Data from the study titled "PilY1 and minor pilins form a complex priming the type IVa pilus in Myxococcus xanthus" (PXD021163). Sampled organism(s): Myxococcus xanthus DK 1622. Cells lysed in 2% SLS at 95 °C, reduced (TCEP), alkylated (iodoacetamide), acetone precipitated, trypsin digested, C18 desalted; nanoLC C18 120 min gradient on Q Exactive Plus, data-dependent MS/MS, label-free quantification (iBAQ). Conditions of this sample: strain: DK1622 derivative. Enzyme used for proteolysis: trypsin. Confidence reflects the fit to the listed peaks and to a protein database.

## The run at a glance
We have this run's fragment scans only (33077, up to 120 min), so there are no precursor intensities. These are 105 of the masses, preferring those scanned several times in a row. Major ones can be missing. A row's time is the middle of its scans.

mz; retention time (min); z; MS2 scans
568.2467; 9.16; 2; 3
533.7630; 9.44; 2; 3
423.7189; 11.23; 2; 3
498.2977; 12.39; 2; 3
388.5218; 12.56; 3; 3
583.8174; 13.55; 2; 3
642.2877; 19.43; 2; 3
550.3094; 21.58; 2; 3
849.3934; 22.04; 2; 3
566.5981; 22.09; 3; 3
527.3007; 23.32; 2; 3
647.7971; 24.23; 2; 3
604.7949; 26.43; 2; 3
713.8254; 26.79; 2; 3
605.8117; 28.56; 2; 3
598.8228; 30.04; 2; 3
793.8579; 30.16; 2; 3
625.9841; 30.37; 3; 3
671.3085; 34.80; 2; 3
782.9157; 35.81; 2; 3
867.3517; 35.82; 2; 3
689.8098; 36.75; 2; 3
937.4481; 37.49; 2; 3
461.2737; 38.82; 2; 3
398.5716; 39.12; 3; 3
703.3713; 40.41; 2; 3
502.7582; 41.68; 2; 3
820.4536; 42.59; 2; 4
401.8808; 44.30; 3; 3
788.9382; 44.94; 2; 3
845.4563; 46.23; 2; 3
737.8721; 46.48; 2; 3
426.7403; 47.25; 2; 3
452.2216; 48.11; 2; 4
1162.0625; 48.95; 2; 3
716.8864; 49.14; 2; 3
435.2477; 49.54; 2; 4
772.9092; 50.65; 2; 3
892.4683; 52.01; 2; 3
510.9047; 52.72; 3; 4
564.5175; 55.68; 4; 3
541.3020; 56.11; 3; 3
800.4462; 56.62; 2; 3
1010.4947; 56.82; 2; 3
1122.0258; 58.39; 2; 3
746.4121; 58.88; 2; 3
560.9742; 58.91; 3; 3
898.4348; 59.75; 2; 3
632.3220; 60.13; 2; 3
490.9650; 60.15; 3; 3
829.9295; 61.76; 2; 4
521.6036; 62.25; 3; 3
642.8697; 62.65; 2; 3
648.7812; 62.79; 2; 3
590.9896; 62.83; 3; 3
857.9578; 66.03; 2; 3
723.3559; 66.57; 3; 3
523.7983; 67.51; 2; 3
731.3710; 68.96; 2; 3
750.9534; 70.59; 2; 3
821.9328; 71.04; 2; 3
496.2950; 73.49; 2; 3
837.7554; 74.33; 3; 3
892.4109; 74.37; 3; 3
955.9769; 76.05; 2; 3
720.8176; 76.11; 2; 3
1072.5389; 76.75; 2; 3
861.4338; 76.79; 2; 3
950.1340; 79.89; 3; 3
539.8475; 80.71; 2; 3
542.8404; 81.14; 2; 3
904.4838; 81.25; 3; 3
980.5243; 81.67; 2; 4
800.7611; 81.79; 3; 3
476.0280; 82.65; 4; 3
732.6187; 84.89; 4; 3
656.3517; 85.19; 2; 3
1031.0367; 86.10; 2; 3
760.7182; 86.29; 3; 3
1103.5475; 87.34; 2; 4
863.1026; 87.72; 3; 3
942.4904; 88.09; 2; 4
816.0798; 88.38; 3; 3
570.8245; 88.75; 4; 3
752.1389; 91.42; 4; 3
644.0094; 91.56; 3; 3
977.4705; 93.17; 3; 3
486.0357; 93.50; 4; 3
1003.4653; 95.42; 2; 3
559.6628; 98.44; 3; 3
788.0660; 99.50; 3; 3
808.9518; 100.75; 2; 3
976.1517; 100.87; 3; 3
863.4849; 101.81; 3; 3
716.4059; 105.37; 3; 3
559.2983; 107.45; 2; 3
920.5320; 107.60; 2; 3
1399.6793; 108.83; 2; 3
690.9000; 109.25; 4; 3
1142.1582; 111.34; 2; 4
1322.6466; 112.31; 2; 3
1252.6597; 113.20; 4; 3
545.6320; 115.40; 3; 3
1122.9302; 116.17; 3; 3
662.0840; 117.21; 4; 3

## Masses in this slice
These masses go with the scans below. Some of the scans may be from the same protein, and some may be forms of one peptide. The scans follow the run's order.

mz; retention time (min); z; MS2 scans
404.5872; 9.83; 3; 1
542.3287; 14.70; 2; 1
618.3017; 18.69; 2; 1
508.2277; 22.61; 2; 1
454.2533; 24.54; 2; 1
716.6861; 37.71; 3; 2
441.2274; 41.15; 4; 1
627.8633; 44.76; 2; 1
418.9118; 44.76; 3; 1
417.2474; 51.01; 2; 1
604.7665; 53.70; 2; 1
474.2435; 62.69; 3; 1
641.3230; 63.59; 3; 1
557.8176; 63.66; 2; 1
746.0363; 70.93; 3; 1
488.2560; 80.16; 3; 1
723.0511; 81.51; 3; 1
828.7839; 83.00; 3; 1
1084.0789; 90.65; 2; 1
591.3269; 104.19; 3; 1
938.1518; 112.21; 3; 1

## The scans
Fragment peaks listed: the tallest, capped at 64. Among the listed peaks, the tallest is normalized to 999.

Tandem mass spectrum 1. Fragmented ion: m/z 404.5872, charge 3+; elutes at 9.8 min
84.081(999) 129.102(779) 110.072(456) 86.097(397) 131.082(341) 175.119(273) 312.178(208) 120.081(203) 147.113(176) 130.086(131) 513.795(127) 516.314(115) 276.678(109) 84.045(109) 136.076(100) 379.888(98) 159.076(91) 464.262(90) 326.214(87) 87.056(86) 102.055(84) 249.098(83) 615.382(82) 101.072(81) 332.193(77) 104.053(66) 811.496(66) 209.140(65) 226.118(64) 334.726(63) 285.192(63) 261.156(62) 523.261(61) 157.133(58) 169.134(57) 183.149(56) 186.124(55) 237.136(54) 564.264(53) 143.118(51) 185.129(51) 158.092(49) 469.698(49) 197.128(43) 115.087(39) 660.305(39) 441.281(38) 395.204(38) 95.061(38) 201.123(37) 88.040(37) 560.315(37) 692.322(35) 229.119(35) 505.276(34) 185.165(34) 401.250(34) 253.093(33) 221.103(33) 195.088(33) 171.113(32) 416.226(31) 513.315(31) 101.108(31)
Peptide candidates:
#1 KSGKPVVLAANK - 0.99
Source protein: GTPase Der (der, Q1D5X5)
Fragment assignments: 84.081 is imm(K-NH3) | 86.097 is imm(L/I) | 87.056 is imm(N) | 101.108 is a1 | 129.102 is y1-H2O | 130.086 is y1-NH3 | 131.082 is y2^2 | 147.113 is y1 | 261.156 is y2 | 332.193 is y3 | 401.250 is b4 | 516.314 is y5 | 615.382 is y6 | 811.496 is y8

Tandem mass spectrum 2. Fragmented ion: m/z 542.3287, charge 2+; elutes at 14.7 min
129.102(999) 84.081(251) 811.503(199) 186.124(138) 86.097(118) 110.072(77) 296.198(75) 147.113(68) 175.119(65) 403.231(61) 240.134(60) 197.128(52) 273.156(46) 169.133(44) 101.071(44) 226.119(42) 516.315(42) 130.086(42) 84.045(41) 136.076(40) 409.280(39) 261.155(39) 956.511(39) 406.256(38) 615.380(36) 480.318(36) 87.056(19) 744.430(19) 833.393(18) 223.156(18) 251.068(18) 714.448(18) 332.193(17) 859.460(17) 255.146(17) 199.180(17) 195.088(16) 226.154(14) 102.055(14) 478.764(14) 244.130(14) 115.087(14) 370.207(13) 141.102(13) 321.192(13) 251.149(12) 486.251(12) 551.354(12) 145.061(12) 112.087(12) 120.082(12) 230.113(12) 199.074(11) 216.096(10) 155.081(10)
Compared with scan 1, this peptide measures about 128.10 Da lighter. Recurring here: scan 1's y1, y2, y3, y5, y6 and y8. Shifted by that mass: that scan's b4 to 273.156 (b3 here).
Peptide candidates:
#1 SGKPVVLAANK - 0.99
Source protein: GTPase Der (der, Q1D5X5)
Fragment assignments: 84.081 is imm(K-NH3) | 86.097 is imm(L/I) | 87.056 is imm(N) | 129.102 is y1-H2O | 130.086 is y1-NH3 | 145.061 is b2 | 147.113 is y1 | 244.130 is y2-NH3 | 255.146 is b3-H2O | 261.155 is y2 | 273.156 is b3 | 296.198 is internal PVV | 332.193 is y3 | 370.207 is b4 | 403.231 is y4 | 406.256 is y8^2 | 409.280 is internal PVVL | 480.318 is internal PVVLA | 516.315 is y5 | 551.354 is internal PVVLAA | 615.380 is y6 | 714.448 is y7 | 811.503 is y8

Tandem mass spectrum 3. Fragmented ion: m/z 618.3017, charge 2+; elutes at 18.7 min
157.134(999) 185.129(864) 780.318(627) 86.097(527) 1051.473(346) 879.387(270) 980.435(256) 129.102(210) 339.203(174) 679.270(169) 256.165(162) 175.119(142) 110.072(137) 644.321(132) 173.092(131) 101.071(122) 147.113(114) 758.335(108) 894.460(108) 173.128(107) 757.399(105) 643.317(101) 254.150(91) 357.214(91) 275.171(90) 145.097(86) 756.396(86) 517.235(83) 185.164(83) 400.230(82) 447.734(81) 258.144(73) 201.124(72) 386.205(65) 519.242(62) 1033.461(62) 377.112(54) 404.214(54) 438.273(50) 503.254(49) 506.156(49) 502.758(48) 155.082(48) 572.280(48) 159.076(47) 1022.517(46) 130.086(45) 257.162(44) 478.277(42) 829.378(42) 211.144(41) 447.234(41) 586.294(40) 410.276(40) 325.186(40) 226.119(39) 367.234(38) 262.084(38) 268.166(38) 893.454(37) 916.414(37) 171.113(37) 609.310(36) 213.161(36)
Peptide candidates:
#1 ALATVTC[+57.0215]DEQK - 0.99
Source protein: nicotinate phosphoribosyltransferase (MXAN_5575, Q1D0V9)
Fragment assignments: 86.097 is imm(L/I) | 101.071 is imm(Q) | 129.102 is y1-H2O | 130.086 is y1-NH3 | 145.097 is internal AT-CO | 147.113 is y1 | 155.082 is internal AT-H2O | 157.134 is a2 | 173.092 is internal AT | 173.128 is internal TV-CO | 185.129 is b2 | 201.124 is internal TV | 256.165 is b3 | 257.162 is y2-H2O | 258.144 is y2-NH3 | 262.084 is internal TC[+57.0215] | 275.171 is y2 | 339.203 is b4-H2O | 357.214 is b4 | 377.112 is internal TC[+57.0215]D | 386.205 is y3-H2O | 404.214 is y3 | 438.273 is b5-H2O | 506.156 is internal TC[+57.0215]DE | 517.235 is y9-H2O^2 | 519.242 is y4 | 679.270 is y5 | 780.318 is y6 | 879.387 is y7 | 980.435 is y8 | 1033.461 is y9-H2O | 1051.473 is y9
Likely also present: VLQHLAANPDR (2+, m/z 617.34): 175.119 is y1 | 213.161 is b2 | 478.277 is b4 | 572.280 is y5 | 643.317 is y6 | 756.396 is y7 | 893.454 is y8

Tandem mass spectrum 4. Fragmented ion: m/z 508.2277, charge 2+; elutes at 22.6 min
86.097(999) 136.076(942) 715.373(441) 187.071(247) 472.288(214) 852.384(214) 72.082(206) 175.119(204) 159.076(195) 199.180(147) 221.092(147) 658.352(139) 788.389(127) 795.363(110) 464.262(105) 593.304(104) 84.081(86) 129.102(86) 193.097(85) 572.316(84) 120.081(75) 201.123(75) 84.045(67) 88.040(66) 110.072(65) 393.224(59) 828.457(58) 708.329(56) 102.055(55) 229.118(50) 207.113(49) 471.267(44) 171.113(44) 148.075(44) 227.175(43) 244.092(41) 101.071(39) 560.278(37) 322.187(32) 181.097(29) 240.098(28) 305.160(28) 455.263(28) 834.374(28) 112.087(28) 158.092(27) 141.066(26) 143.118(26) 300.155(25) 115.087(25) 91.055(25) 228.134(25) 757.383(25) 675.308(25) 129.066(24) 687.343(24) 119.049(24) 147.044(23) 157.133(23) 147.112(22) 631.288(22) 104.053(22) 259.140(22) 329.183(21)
Peptide candidates:
#1 YGSDEAAFR - 0.99
Source protein: nicotinate phosphoribosyltransferase (MXAN_5575, Q1D0V9)
Fragment assignments: 84.045 is imm(E-H2O) | 88.040 is imm(D) | 102.055 is imm(E) | 112.087 is imm(R-NH3) | 120.081 is imm(F) | 136.076 is imm(Y) | 158.092 is y1-NH3 | 175.119 is y1 | 193.097 is a2 | 221.092 is b2 | 305.160 is y2-NH3 | 322.187 is y2 | 393.224 is y3 | 464.262 is y4 | 593.304 is y5 | 708.329 is y6 | 795.363 is y7 | 834.374 is y8-H2O | 852.384 is y8
Likely also present: DALGGEPVTR (2+, m/z 507.77): 187.071 is b2 | 300.155 is b3 | 472.288 is y4 | 658.352 is y6 | 715.373 is y7 | 828.457 is y8

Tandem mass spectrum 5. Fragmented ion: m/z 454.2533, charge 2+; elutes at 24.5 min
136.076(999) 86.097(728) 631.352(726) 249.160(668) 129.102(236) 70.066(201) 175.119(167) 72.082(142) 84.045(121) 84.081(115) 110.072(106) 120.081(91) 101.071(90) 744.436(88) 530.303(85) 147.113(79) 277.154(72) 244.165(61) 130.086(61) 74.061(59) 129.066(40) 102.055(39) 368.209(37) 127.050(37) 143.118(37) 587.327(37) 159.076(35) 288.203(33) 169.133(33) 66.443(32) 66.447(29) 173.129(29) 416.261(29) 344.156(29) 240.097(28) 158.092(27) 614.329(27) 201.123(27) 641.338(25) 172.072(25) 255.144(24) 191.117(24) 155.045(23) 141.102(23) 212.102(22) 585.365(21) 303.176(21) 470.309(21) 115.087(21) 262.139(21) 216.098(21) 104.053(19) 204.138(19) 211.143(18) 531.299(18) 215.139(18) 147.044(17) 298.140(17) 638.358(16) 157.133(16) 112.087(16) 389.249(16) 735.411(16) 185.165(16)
Peptide candidates:
#1 YITNQLR - 0.99
Source protein: GTPase Der (der, Q1D5X5)
Fragment assignments: 74.061 is imm(T) | 84.045 is imm(Q-NH3) | 86.097 is imm(L/I) | 101.071 is imm(Q) | 112.087 is imm(R-NH3) | 136.076 is imm(Y) | 158.092 is y1-NH3 | 175.119 is y1 | 215.139 is internal IT | 216.098 is internal TN | 249.160 is a2 | 277.154 is b2 | 288.203 is y2 | 344.156 is internal TNQ | 416.261 is y3 | 530.303 is y4 | 614.329 is y5-NH3 | 631.352 is y5 | 744.436 is y6

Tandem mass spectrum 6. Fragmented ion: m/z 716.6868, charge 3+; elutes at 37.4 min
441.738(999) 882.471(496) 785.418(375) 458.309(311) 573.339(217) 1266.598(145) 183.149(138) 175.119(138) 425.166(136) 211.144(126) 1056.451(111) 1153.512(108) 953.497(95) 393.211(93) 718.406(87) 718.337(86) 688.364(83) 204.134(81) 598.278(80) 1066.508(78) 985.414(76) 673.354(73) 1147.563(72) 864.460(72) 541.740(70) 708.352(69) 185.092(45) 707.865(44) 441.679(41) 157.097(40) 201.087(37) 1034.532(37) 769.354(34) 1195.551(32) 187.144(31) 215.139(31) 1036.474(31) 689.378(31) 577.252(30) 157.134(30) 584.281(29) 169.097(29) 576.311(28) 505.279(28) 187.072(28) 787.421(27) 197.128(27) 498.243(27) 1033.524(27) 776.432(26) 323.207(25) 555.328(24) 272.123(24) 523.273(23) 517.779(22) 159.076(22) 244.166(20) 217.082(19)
Peptide candidates:
#1 LPPKEEGEDAEAPPDDGIIR - 0.99
Source protein: GTPase Der (der, Q1D5X5)
Fragment assignments: 159.076 is internal EG-CO | 169.097 is internal AP | 175.119 is y1 | 183.149 is a2 | 187.072 is internal EG | 201.087 is internal AE | 211.144 is b2 | 272.123 is internal AEA | 323.207 is internal PPK | 393.211 is y7^2 | 425.166 is internal PPDD | 441.738 is y8^2 | 458.309 is y4 | 498.243 is b9^2 | 555.328 is y5-H2O | 573.339 is y5 | 598.278 is b11^2 | 688.364 is y6 | 785.418 is y7 | 864.460 is y8-H2O | 882.471 is y8 | 953.497 is y9 | 1066.508 is b10 | 1195.551 is b11 | 1266.598 is b12

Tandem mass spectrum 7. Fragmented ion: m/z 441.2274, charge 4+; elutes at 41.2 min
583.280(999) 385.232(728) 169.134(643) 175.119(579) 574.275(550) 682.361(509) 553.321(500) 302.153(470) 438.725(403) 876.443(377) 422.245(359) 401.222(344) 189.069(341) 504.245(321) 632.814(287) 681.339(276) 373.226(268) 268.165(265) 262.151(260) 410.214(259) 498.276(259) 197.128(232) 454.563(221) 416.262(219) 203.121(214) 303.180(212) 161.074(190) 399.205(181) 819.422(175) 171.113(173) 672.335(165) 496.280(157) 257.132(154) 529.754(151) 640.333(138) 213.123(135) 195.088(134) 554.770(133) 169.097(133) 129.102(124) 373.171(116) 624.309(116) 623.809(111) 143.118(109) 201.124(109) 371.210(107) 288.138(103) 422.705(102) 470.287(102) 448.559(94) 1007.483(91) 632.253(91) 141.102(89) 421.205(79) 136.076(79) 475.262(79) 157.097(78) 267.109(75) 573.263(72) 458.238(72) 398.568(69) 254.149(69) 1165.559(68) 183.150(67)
Peptide candidates:
#1 LGMVPVGTMGHEHIQR - 0.99
Source protein: nicotinate phosphoribosyltransferase (MXAN_5575, Q1D0V9)
Fragment assignments: 129.102 is internal VG-CO | 143.118 is a2 | 157.097 is internal VG | 161.074 is internal GM-CO | 169.134 is internal VP-CO | 171.113 is b2 | 175.119 is y1 | 189.069 is internal GM | 195.088 is internal GH | 197.128 is internal VP | 254.149 is internal PVG | 267.109 is internal HE | 288.138 is internal GMV | 302.153 is b3 | 303.180 is y2 | 373.226 is a4 | 401.222 is b4 | 410.214 is y6^2 | 416.262 is y3 | 438.725 is y7^2 | 454.563 is y12^3 | 498.276 is b5 | 504.245 is y8^2 | 553.321 is y4 | 554.770 is y9^2 | 574.275 is y10-H2O^2 | 583.280 is y10^2 | 623.809 is y11-H2O^2 | 624.309 is y11-H2O^2 M+1 | 632.814 is y11^2 | 672.335 is y12-H2O^2 | 681.339 is y12^2 | 682.361 is y5 | 819.422 is y6 | 876.443 is y7 | 1007.483 is y8 | 1165.559 is y10

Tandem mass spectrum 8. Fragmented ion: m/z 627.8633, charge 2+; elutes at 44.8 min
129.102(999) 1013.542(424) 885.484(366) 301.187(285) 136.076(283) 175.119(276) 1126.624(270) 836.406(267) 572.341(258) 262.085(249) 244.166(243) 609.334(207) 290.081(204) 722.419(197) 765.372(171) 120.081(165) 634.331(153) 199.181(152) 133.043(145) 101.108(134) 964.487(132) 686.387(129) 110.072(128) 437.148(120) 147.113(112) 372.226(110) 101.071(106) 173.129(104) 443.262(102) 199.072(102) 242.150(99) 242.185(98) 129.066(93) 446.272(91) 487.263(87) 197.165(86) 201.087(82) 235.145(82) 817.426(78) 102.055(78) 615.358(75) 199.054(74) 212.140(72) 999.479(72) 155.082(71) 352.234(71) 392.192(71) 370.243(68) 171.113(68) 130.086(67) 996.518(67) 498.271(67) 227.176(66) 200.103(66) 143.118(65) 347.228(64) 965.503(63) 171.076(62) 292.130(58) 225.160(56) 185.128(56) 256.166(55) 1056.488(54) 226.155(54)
Peptide candidates:
#1 KLQYLYAVTR - 0.99
Source protein: nicotinate phosphoribosyltransferase (MXAN_5575, Q1D0V9)
Fragment assignments: 101.071 is imm(Q) | 101.108 is a1 | 136.076 is imm(Y) | 175.119 is y1 | 225.160 is b2-NH3 | 242.185 is b2 | 352.234 is b3-H2O | 370.243 is b3 | 446.272 is y4 | 498.271 is y8-H2O^2 | 609.334 is y5 | 722.419 is y6 | 885.484 is y7 | 996.518 is y8-NH3 | 1013.542 is y8 | 1126.624 is y9
Likely also present: AGAGYAMFSPQR (2+, m/z 628.30): 129.066 is b2 | 200.103 is b3 | 487.263 is y4 | 634.331 is y5 | 765.372 is y6 | 836.406 is y7 | 1056.488 is y9

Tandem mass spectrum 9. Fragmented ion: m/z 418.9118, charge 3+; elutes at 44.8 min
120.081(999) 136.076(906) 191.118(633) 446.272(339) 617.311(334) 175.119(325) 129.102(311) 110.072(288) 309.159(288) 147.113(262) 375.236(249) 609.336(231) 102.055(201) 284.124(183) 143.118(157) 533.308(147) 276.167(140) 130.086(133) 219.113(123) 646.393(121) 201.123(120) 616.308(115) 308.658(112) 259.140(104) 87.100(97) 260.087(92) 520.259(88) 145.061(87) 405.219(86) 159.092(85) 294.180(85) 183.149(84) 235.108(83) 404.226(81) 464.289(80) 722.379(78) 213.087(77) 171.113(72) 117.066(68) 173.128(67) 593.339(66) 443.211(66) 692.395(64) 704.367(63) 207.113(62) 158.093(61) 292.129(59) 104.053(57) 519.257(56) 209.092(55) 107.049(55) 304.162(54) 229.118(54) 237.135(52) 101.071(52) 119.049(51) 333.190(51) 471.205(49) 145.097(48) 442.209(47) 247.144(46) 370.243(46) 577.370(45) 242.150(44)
The same neutral mass as scan 8, in a different charge state and at about the same time. Shared peaks include scan 8's b3, y1, y4 and y5.
Peptide candidates:
#1 KLQYLYAVTR - 0.99
Source protein: nicotinate phosphoribosyltransferase (MXAN_5575, Q1D0V9)
Fragment assignments: 101.071 is imm(Q) | 136.076 is imm(Y) | 158.093 is y1-NH3 | 175.119 is y1 | 259.140 is y2-NH3 | 276.167 is y2 | 370.243 is b3 | 375.236 is y3 | 446.272 is y4 | 533.308 is b4 | 609.336 is y5 | 646.393 is b5
Likely also present: SGDIGLFK (2+, m/z 418.73): 145.061 is b2 | 147.113 is y1 | 260.087 is b3 | 294.180 is y2 | 464.289 is y4 | 577.370 is y5 | 692.395 is y6

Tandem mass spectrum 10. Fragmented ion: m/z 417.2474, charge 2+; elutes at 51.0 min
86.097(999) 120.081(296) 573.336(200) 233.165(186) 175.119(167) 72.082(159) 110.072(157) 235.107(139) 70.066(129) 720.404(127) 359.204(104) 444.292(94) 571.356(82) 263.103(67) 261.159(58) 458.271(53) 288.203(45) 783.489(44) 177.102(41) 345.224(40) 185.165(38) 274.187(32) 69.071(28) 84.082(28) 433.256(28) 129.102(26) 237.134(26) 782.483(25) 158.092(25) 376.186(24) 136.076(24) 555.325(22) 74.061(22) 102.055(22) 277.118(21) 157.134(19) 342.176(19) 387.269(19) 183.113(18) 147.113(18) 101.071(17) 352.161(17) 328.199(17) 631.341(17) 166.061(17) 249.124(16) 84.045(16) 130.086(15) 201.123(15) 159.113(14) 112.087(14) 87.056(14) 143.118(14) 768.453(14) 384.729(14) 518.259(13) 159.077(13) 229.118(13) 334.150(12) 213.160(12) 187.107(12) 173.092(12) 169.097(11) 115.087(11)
Peptide candidates:
#1 IFEVGLR - 0.99
Source protein: nicotinate phosphoribosyltransferase (MXAN_5575, Q1D0V9)
Fragment assignments: 72.082 is imm(V) | 84.045 is imm(E-H2O) | 86.097 is imm(L/I) | 102.055 is imm(E) | 112.087 is imm(R-NH3) | 120.081 is imm(F) | 158.092 is y1-NH3 | 175.119 is y1 | 201.123 is internal EV-CO | 229.118 is internal EV | 233.165 is a2 | 249.124 is internal FE-CO | 261.159 is b2 | 277.118 is internal FE | 288.203 is y2 | 328.199 is y3-NH3 | 345.224 is y3 | 376.186 is internal FEV | 444.292 is y4 | 555.325 is y5-H2O | 573.336 is y5 | 720.404 is y6

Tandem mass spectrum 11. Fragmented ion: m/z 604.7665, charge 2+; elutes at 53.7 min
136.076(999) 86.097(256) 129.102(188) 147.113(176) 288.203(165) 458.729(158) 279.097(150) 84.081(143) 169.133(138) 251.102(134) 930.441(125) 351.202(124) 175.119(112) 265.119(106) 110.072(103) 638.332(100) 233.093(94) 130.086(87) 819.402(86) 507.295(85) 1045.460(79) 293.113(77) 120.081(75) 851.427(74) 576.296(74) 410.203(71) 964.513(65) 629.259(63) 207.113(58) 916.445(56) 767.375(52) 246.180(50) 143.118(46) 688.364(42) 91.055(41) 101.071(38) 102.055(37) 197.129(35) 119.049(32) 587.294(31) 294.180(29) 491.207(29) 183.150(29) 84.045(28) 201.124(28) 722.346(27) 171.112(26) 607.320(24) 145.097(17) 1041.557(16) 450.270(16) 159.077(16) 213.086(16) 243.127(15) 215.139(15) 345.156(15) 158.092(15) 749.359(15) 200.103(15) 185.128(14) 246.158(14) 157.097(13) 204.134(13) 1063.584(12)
Peptide candidates:
#1 YDYEMGVGFK - 0.99
Source protein: nicotinate phosphoribosyltransferase (MXAN_5575, Q1D0V9)
Fragment assignments: 84.045 is imm(E-H2O) | 84.081 is imm(K-NH3) | 102.055 is imm(E) | 120.081 is imm(F) | 129.102 is y1-H2O | 130.086 is y1-NH3 | 136.076 is imm(Y) | 147.113 is y1 | 157.097 is internal GV | 251.102 is a2 | 265.119 is internal YE-CO | 279.097 is b2 | 293.113 is internal YE | 294.180 is y2 | 345.156 is internal MGVG | 351.202 is y3 | 450.270 is y4 | 507.295 is y5 | 638.332 is y6 | 749.359 is y7-H2O | 767.375 is y7 | 930.441 is y8 | 1045.460 is y9

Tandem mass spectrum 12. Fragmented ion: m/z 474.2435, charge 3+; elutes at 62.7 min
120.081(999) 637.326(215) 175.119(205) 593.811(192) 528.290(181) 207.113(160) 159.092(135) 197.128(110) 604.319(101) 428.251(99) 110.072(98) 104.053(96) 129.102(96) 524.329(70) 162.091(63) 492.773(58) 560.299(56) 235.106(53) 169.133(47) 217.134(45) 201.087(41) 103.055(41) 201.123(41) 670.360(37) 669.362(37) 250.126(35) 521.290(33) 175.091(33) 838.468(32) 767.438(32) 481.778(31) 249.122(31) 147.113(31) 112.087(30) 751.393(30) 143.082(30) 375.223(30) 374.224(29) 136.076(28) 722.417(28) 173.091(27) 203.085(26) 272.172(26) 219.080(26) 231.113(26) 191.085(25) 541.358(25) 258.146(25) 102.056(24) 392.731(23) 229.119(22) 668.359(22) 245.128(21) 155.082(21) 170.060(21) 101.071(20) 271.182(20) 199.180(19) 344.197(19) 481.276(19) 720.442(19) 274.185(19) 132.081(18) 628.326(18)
Peptide candidates:
#1 FSMAEAGWPLRR - 0.99
Source protein: nicotinate phosphoribosyltransferase (MXAN_5575, Q1D0V9)
Fragment assignments: 102.056 is imm(E) | 104.053 is imm(M) | 112.087 is imm(R-NH3) | 120.081 is imm(F) | 159.092 is imm(W) | 173.091 is internal AE-CO | 175.091 is internal MA-CO | 175.119 is y1 | 191.085 is internal SM-CO | 201.087 is internal AE | 203.085 is internal MA | 207.113 is a2 | 219.080 is internal SM | 235.106 is b2 | 271.182 is y4^2 | 392.731 is y6^2 | 428.251 is y7^2 | 492.773 is y8^2 | 524.329 is y4-NH3 | 528.290 is y9^2 | 541.358 is y4 | 593.811 is y10^2 | 628.326 is y11-H2O^2 | 637.326 is y11^2 | 767.438 is y6-NH3 | 838.468 is y7-NH3

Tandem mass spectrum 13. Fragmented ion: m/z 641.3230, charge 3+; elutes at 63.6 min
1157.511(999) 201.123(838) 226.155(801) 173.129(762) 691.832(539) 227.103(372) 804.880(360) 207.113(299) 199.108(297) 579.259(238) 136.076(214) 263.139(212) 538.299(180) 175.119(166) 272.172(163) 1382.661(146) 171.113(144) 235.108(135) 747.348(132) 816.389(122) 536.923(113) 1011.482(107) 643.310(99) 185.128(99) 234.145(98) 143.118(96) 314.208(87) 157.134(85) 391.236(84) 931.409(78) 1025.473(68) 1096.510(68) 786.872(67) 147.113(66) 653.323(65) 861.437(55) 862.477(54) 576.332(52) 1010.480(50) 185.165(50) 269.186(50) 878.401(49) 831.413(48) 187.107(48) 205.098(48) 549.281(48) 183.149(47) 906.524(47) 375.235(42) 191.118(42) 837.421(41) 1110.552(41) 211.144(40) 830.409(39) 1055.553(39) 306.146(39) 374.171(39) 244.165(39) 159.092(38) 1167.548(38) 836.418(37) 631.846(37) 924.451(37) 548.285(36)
Peptide candidates:
#1 SLIPEPKPEDYDYLSR - 0.99
Source protein: nicotinate phosphoribosyltransferase (MXAN_5575, Q1D0V9)
Fragment assignments: 136.076 is imm(Y) | 173.129 is a2 | 175.119 is y1 | 183.149 is internal IP-CO | 199.108 is internal PE-CO | 201.123 is b2 | 211.144 is internal IP | 226.155 is internal PK | 227.103 is internal PE | 314.208 is b3 | 375.235 is y3 | 536.923 is y13^3 | 538.299 is y4 | 579.259 is y9^2 | 643.310 is y10^2 | 653.323 is y5 | 691.832 is y11^2 | 747.348 is y12-H2O^2 | 804.880 is y13^2 | 816.389 is y6 | 931.409 is y7 | 1157.511 is y9 | 1382.661 is y11

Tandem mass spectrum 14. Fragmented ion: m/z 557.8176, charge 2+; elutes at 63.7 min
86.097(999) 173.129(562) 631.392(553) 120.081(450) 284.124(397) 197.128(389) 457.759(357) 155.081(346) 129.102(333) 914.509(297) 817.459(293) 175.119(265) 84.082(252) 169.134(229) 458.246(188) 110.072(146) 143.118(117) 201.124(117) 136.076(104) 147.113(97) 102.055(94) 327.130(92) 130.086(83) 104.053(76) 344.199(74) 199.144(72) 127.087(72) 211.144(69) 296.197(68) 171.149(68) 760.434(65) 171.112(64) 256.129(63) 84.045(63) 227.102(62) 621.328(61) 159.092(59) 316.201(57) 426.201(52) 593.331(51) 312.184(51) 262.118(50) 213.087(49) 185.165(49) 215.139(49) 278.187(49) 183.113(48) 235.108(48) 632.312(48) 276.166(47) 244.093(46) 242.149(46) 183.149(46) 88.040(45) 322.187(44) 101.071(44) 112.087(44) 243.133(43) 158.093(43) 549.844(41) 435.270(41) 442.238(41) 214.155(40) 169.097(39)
Peptide candidates:
#1 SIPGEPVLFR - 0.99
Source protein: nicotinate phosphoribosyltransferase (MXAN_5575, Q1D0V9)
Fragment assignments: 84.045 is imm(E-H2O) | 86.097 is imm(L/I) | 102.055 is imm(E) | 112.087 is imm(R-NH3) | 120.081 is imm(F) | 127.087 is internal PG-CO | 155.081 is internal PG | 158.093 is y1-NH3 | 169.134 is internal PV-CO | 173.129 is a2 | 175.119 is y1 | 183.113 is b2-H2O | 183.149 is internal IP-CO | 197.128 is internal PV | 201.124 is b2 | 211.144 is internal IP | 227.102 is internal EP | 284.124 is internal PGE | 316.201 is y5^2 | 322.187 is y2 | 435.270 is y3 | 457.759 is y8^2 | 593.331 is internal PGEPVL | 631.392 is y5 | 760.434 is y6 | 817.459 is y7 | 914.509 is y8

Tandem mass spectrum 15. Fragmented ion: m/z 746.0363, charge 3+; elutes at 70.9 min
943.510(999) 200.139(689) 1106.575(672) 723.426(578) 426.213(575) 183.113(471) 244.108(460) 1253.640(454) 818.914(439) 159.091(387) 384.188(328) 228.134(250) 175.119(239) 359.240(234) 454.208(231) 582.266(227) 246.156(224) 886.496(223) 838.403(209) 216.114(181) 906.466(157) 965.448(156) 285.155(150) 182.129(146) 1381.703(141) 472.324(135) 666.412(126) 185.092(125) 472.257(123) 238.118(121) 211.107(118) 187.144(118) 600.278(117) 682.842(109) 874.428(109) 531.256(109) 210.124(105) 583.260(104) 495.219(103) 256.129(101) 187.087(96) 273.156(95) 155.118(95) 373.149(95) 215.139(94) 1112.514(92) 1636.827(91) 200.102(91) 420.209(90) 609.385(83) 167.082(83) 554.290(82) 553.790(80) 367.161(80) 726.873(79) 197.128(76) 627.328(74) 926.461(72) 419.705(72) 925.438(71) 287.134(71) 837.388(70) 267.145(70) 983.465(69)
Peptide candidates:
#1 QVGWEPSAQFYGYGGHIIAR - 0.99
Source protein: nicotinate phosphoribosyltransferase (MXAN_5575, Q1D0V9)
Fragment assignments: 159.091 is imm(W) | 167.082 is internal PS-H2O | 175.119 is y1 | 185.092 is internal PS | 200.102 is internal AQ | 200.139 is a2 | 210.124 is b2-H2O | 211.107 is b2-NH3 | 216.114 is internal GW-CO | 228.134 is b2 | 238.118 is internal PSA-H2O | 244.108 is internal GW | 246.156 is y2 | 256.129 is internal PSA | 267.145 is b3-H2O | 285.155 is b3 | 287.134 is internal SAQ | 359.240 is y3 | 373.149 is internal GWE | 384.188 is internal PSAQ | 454.208 is b4-NH3 | 472.257 is y9^2 | 472.324 is y4 | 531.256 is internal PSAQF | 553.790 is y10^2 | 554.290 is y10^2 M+1 | 582.266 is b5-H2O | 600.278 is b5 | 609.385 is y5 | 627.328 is y11^2 | 682.842 is y12-NH3^2 | 723.426 is y7 | 726.873 is y13^2 | 818.914 is y15^2 | 837.388 is b8-H2O | 874.428 is y16-H2O^2 | 886.496 is y8 | 943.510 is y9 | 965.448 is b9-H2O | 983.465 is b9 | 1106.575 is y10 | 1112.514 is b10-H2O | 1253.640 is y11 | 1381.703 is y12 | 1636.827 is y15

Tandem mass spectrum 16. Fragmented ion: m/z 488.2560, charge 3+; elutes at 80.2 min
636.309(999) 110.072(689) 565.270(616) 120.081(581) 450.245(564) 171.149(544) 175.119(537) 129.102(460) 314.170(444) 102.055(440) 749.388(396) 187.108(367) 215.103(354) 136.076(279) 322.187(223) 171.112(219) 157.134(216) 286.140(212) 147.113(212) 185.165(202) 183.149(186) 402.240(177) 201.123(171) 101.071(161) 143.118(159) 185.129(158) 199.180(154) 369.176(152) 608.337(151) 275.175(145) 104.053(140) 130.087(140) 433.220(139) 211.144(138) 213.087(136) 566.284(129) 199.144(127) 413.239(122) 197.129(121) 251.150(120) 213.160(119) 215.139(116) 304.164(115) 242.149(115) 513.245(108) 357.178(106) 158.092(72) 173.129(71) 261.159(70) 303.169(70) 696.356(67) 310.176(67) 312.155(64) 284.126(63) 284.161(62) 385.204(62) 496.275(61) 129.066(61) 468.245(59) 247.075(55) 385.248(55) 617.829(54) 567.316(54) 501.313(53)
Peptide candidates:
#1 VVDVATELADQFR - 0.99
Source protein: GTPase Der (der, Q1D5X5)
Fragment assignments: 101.071 is imm(Q) | 102.055 is imm(E) | 120.081 is imm(F) | 143.118 is internal VA-CO | 157.134 is internal LA-CO | 158.092 is y1-NH3 | 171.112 is internal VA | 171.149 is a2 | 175.119 is y1 | 185.129 is internal LA | 187.108 is internal VD-CO | 199.144 is b2 | 215.103 is internal VD | 286.140 is internal DVA | 314.170 is b3 | 322.187 is y2 | 385.204 is internal VDVA | 413.239 is b4 | 433.220 is y3-NH3 | 450.245 is y3 | 565.270 is y4 | 567.316 is b6-H2O | 636.309 is y5 | 696.356 is b7-H2O | 749.388 is y6

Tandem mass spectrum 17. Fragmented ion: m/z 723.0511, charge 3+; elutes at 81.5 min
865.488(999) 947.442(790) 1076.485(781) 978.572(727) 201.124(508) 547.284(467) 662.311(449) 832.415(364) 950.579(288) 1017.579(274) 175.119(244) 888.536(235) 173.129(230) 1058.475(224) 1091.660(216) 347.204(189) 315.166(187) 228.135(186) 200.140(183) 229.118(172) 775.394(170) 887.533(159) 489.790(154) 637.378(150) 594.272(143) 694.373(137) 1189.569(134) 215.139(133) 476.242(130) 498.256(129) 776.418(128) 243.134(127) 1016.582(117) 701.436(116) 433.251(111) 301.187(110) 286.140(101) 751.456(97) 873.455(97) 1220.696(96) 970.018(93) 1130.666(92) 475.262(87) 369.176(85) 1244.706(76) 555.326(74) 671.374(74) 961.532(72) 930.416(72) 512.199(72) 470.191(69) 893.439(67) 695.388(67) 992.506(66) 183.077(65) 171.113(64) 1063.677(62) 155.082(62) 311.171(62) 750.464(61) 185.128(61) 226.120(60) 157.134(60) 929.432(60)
Peptide candidates:
#1 DLGIRPVNILEDGLDAEATR - 0.99
Source protein: nicotinate phosphoribosyltransferase (MXAN_5575, Q1D0V9)
Fragment assignments: 171.113 is internal LG | 175.119 is y1 | 200.140 is internal NI-CO | 201.124 is a2 | 215.139 is internal LE-CO | 228.135 is internal NI | 229.118 is b2 | 243.134 is internal LE | 286.140 is b3 | 311.171 is internal PVN | 347.204 is y3 | 433.251 is b8^2 | 476.242 is y4 | 489.790 is b9^2 | 547.284 is y5 | 555.326 is b5 | 662.311 is y6 | 775.394 is y7 | 832.415 is y8 | 865.488 is b8 | 929.432 is y9-H2O | 930.416 is y9-NH3 | 947.442 is y9 | 950.579 is a9 | 970.018 is y18^2 | 978.572 is b9 | 1058.475 is y10-H2O | 1076.485 is y10 | 1091.660 is b10 | 1189.569 is y11 | 1220.696 is b11

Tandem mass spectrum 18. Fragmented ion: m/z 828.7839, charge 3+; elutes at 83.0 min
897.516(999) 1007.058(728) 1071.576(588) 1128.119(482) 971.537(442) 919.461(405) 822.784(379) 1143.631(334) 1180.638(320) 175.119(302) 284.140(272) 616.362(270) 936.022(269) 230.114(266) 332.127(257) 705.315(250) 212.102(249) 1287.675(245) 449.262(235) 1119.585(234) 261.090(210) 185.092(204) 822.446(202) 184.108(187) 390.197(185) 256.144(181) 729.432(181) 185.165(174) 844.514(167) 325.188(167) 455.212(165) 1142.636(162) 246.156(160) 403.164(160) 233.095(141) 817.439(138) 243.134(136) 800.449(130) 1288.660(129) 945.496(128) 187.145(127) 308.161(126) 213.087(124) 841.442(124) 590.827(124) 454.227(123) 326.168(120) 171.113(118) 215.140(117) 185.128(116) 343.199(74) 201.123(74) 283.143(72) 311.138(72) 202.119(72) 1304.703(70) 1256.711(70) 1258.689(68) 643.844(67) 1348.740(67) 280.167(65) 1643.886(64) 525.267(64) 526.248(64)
Peptide candidates:
#1 QTLEAAARPPTPAPWPALLQEAR - 0.99
Source protein: Uncharacterized protein (MXAN_4615, Q1D3J0)
Fragment assignments: 175.119 is y1 | 185.128 is internal AL | 187.145 is internal TL-CO | 202.119 is a2 | 212.102 is b2-H2O | 213.087 is b2-NH3 | 215.140 is internal TL | 230.114 is b2 | 243.134 is internal LE | 246.156 is y2 | 256.144 is internal PW-CO | 284.140 is internal PW | 325.188 is b3-H2O | 326.168 is b3-NH3 | 343.199 is b3 | 449.262 is y8^2 | 454.227 is b4-H2O | 455.212 is b4-NH3 | 525.267 is b5-H2O | 526.248 is b5-NH3 | 590.827 is y10^2 | 643.844 is b13-H2O^2 | 729.432 is y6 | 822.446 is y15^2 | 822.784 is precursor-H2O^3 | 841.442 is b8 | 897.516 is y8 | 936.022 is y17^2 | 971.537 is y18^2 | 1007.058 is y19^2 | 1071.576 is y20^2 | 1119.585 is b11-NH3 | 1128.119 is y21^2 | 1180.638 is y10 | 1287.675 is b13-NH3 | 1304.703 is b13 | 1348.740 is y12 | 1643.886 is y15
Likely also present: MEAALNDALILINEK (2+, m/z 829.45): 261.090 is b2 | 332.127 is b3 | 390.197 is y3 | 403.164 is b4 | 1142.636 is y10

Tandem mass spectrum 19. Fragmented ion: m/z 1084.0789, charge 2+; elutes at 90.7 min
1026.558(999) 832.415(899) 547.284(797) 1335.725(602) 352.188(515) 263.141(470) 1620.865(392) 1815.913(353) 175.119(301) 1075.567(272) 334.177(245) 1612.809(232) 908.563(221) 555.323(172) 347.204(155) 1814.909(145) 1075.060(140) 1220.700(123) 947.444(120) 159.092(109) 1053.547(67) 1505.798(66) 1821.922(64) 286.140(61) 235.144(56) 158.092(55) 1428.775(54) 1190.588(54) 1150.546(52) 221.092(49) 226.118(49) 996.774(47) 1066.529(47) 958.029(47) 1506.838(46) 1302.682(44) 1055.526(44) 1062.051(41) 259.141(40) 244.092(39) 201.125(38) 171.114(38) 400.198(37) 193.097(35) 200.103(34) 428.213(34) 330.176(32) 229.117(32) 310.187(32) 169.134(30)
Same neutral mass as scan 17, in a different charge state, but 9 min later. Recurring here: scan 17's b3, b5, b11, y1, y3, y5, y8 and y9.
Peptide candidates:
#1 DLGIRPVNILEDGLDAEATR - 0.90
Source protein: nicotinate phosphoribosyltransferase (MXAN_5575, Q1D0V9)
Fragment assignments: 158.092 is y1-NH3 | 171.114 is internal LG | 175.119 is y1 | 201.125 is a2 | 229.117 is b2 | 259.141 is y2-NH3 | 286.140 is b3 | 330.176 is y3-NH3 | 347.204 is y3 | 547.284 is y5 | 555.323 is b5 | 832.415 is y8 | 947.444 is y9 | 1026.558 is y19^2 | 1075.060 is precursor-H2O^2 | 1075.567 is precursor-NH3^2 | 1220.700 is b11 | 1335.725 is b12 | 1612.809 is y15 | 1620.865 is b15

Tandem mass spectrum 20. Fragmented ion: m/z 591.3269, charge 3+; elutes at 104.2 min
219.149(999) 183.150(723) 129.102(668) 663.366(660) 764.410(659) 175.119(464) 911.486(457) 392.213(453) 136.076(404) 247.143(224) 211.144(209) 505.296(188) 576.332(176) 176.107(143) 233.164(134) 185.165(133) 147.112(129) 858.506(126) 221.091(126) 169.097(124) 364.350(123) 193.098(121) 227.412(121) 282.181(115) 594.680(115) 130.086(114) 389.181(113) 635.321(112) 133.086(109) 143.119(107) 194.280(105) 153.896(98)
Peptide candidates:
#1 FVGYAPILFTSALTGSK - 0.99
Source protein: GTPase Der (der, Q1D5X5)
Fragment assignments: 129.102 is y1-H2O | 130.086 is y1-NH3 | 136.076 is imm(Y) | 147.112 is y1 | 169.097 is internal AP | 183.150 is internal PI-CO | 193.098 is internal GY-CO | 211.144 is internal PI | 219.149 is a2 | 221.091 is internal GY | 247.143 is b2 | 282.181 is internal API | 389.181 is internal GYAP | 392.213 is y4 | 505.296 is y5 | 576.332 is y6 | 635.321 is b6 | 663.366 is y7 | 764.410 is y8 | 911.486 is y9

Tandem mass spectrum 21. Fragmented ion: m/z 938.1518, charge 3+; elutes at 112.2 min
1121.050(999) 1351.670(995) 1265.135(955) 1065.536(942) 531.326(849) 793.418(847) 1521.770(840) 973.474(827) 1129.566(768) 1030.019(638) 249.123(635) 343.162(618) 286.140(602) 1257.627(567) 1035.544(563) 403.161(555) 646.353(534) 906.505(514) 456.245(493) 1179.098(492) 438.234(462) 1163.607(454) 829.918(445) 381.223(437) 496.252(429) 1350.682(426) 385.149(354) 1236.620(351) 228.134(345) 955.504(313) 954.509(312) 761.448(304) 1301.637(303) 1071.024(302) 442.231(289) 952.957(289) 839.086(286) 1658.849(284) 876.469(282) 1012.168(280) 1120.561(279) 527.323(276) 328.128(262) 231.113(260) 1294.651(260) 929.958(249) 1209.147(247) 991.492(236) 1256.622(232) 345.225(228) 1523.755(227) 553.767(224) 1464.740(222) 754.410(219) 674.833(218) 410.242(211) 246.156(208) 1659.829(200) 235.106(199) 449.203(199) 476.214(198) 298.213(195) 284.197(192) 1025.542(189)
Peptide candidates:
#1 LGLGDVQALSAEHGLGMQELFDSVVAR - 0.99
Source protein: GTPase Der (der, Q1D5X5)
Fragment assignments: 228.134 is internal VQ | 246.156 is y2 | 284.197 is b3 | 286.140 is internal LGD | 343.162 is internal DVQ | 345.225 is y3 | 438.234 is b5-H2O | 449.203 is internal FDSV | 456.245 is b5 | 531.326 is y5 | 646.353 is y6 | 754.410 is b8 | 793.418 is y7 | 829.918 is y15^2 | 906.505 is y8 | 929.958 is y17^2 | 973.474 is y18^2 | 1030.019 is y19^2 | 1035.544 is y9 | 1065.536 is y20^2 | 1120.561 is y21-H2O^2 | 1121.050 is y21-NH3^2 | 1129.566 is y21^2 | 1163.607 is y10 | 1179.098 is y22^2 | 1236.620 is y23^2 | 1256.622 is y24-NH3^2 | 1265.135 is y24^2 | 1294.651 is y11 | 1351.670 is y12 | 1464.740 is y13 | 1521.770 is y14

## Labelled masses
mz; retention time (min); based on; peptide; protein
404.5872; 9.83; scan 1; KSGKPVVLAANK; der
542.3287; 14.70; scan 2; SGKPVVLAANK; der
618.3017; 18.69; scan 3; ALATVTC[+57.0215]DEQK; nicotinate phosphoribosyltransferase (Q1D0V9)
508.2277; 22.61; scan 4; YGSDEAAFR; nicotinate phosphoribosyltransferase (Q1D0V9)
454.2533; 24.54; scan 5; YITNQLR; der
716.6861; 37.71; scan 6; LPPKEEGEDAEAPPDDGIIR; der
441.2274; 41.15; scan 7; LGMVPVGTMGHEHIQR; nicotinate phosphoribosyltransferase (Q1D0V9)
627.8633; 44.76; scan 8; KLQYLYAVTR; nicotinate phosphoribosyltransferase (Q1D0V9)
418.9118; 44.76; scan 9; KLQYLYAVTR; nicotinate phosphoribosyltransferase (Q1D0V9)
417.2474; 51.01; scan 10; IFEVGLR; nicotinate phosphoribosyltransferase (Q1D0V9)
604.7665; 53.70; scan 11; YDYEMGVGFK; nicotinate phosphoribosyltransferase (Q1D0V9)
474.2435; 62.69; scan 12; FSMAEAGWPLRR; nicotinate phosphoribosyltransferase (Q1D0V9)
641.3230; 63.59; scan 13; SLIPEPKPEDYDYLSR; nicotinate phosphoribosyltransferase (Q1D0V9)
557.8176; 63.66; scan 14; SIPGEPVLFR; nicotinate phosphoribosyltransferase (Q1D0V9)
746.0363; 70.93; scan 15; QVGWEPSAQFYGYGGHIIAR; nicotinate phosphoribosyltransferase (Q1D0V9)
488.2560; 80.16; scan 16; VVDVATELADQFR; der
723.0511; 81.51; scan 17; DLGIRPVNILEDGLDAEATR; nicotinate phosphoribosyltransferase (Q1D0V9)
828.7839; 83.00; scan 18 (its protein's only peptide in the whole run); QTLEAAARPPTPAPWPALLQEAR; Uncharacterized protein (Q1D3J0) (rests on one peptide)
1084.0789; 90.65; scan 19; DLGIRPVNILEDGLDAEATR; nicotinate phosphoribosyltransferase (Q1D0V9)
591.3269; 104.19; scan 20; FVGYAPILFTSALTGSK; der
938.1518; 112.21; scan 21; LGLGDVQALSAEHGLGMQELFDSVVAR; der

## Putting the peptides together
- Scans 1, 2, 5, 6, 16, 20 and 21: 7 peptides of GTPase Der (der, Q1D5X5). These scans cover residues 109-120, 138-184, 326-342, 346-358 and 419-425 of its 459 residues.
- Scans 3, 4, 7, 8, 9, 10, 11, 12, 13, 14, 15, 17 and 19: 11 peptides of nicotinate phosphoribosyltransferase (MXAN_5575, Q1D0V9). These scans cover residues 13-24, 49-74, 140-150, 195-201, 233-257, 306-315, 318-337, 345-364 and 402-411 of its 481 residues.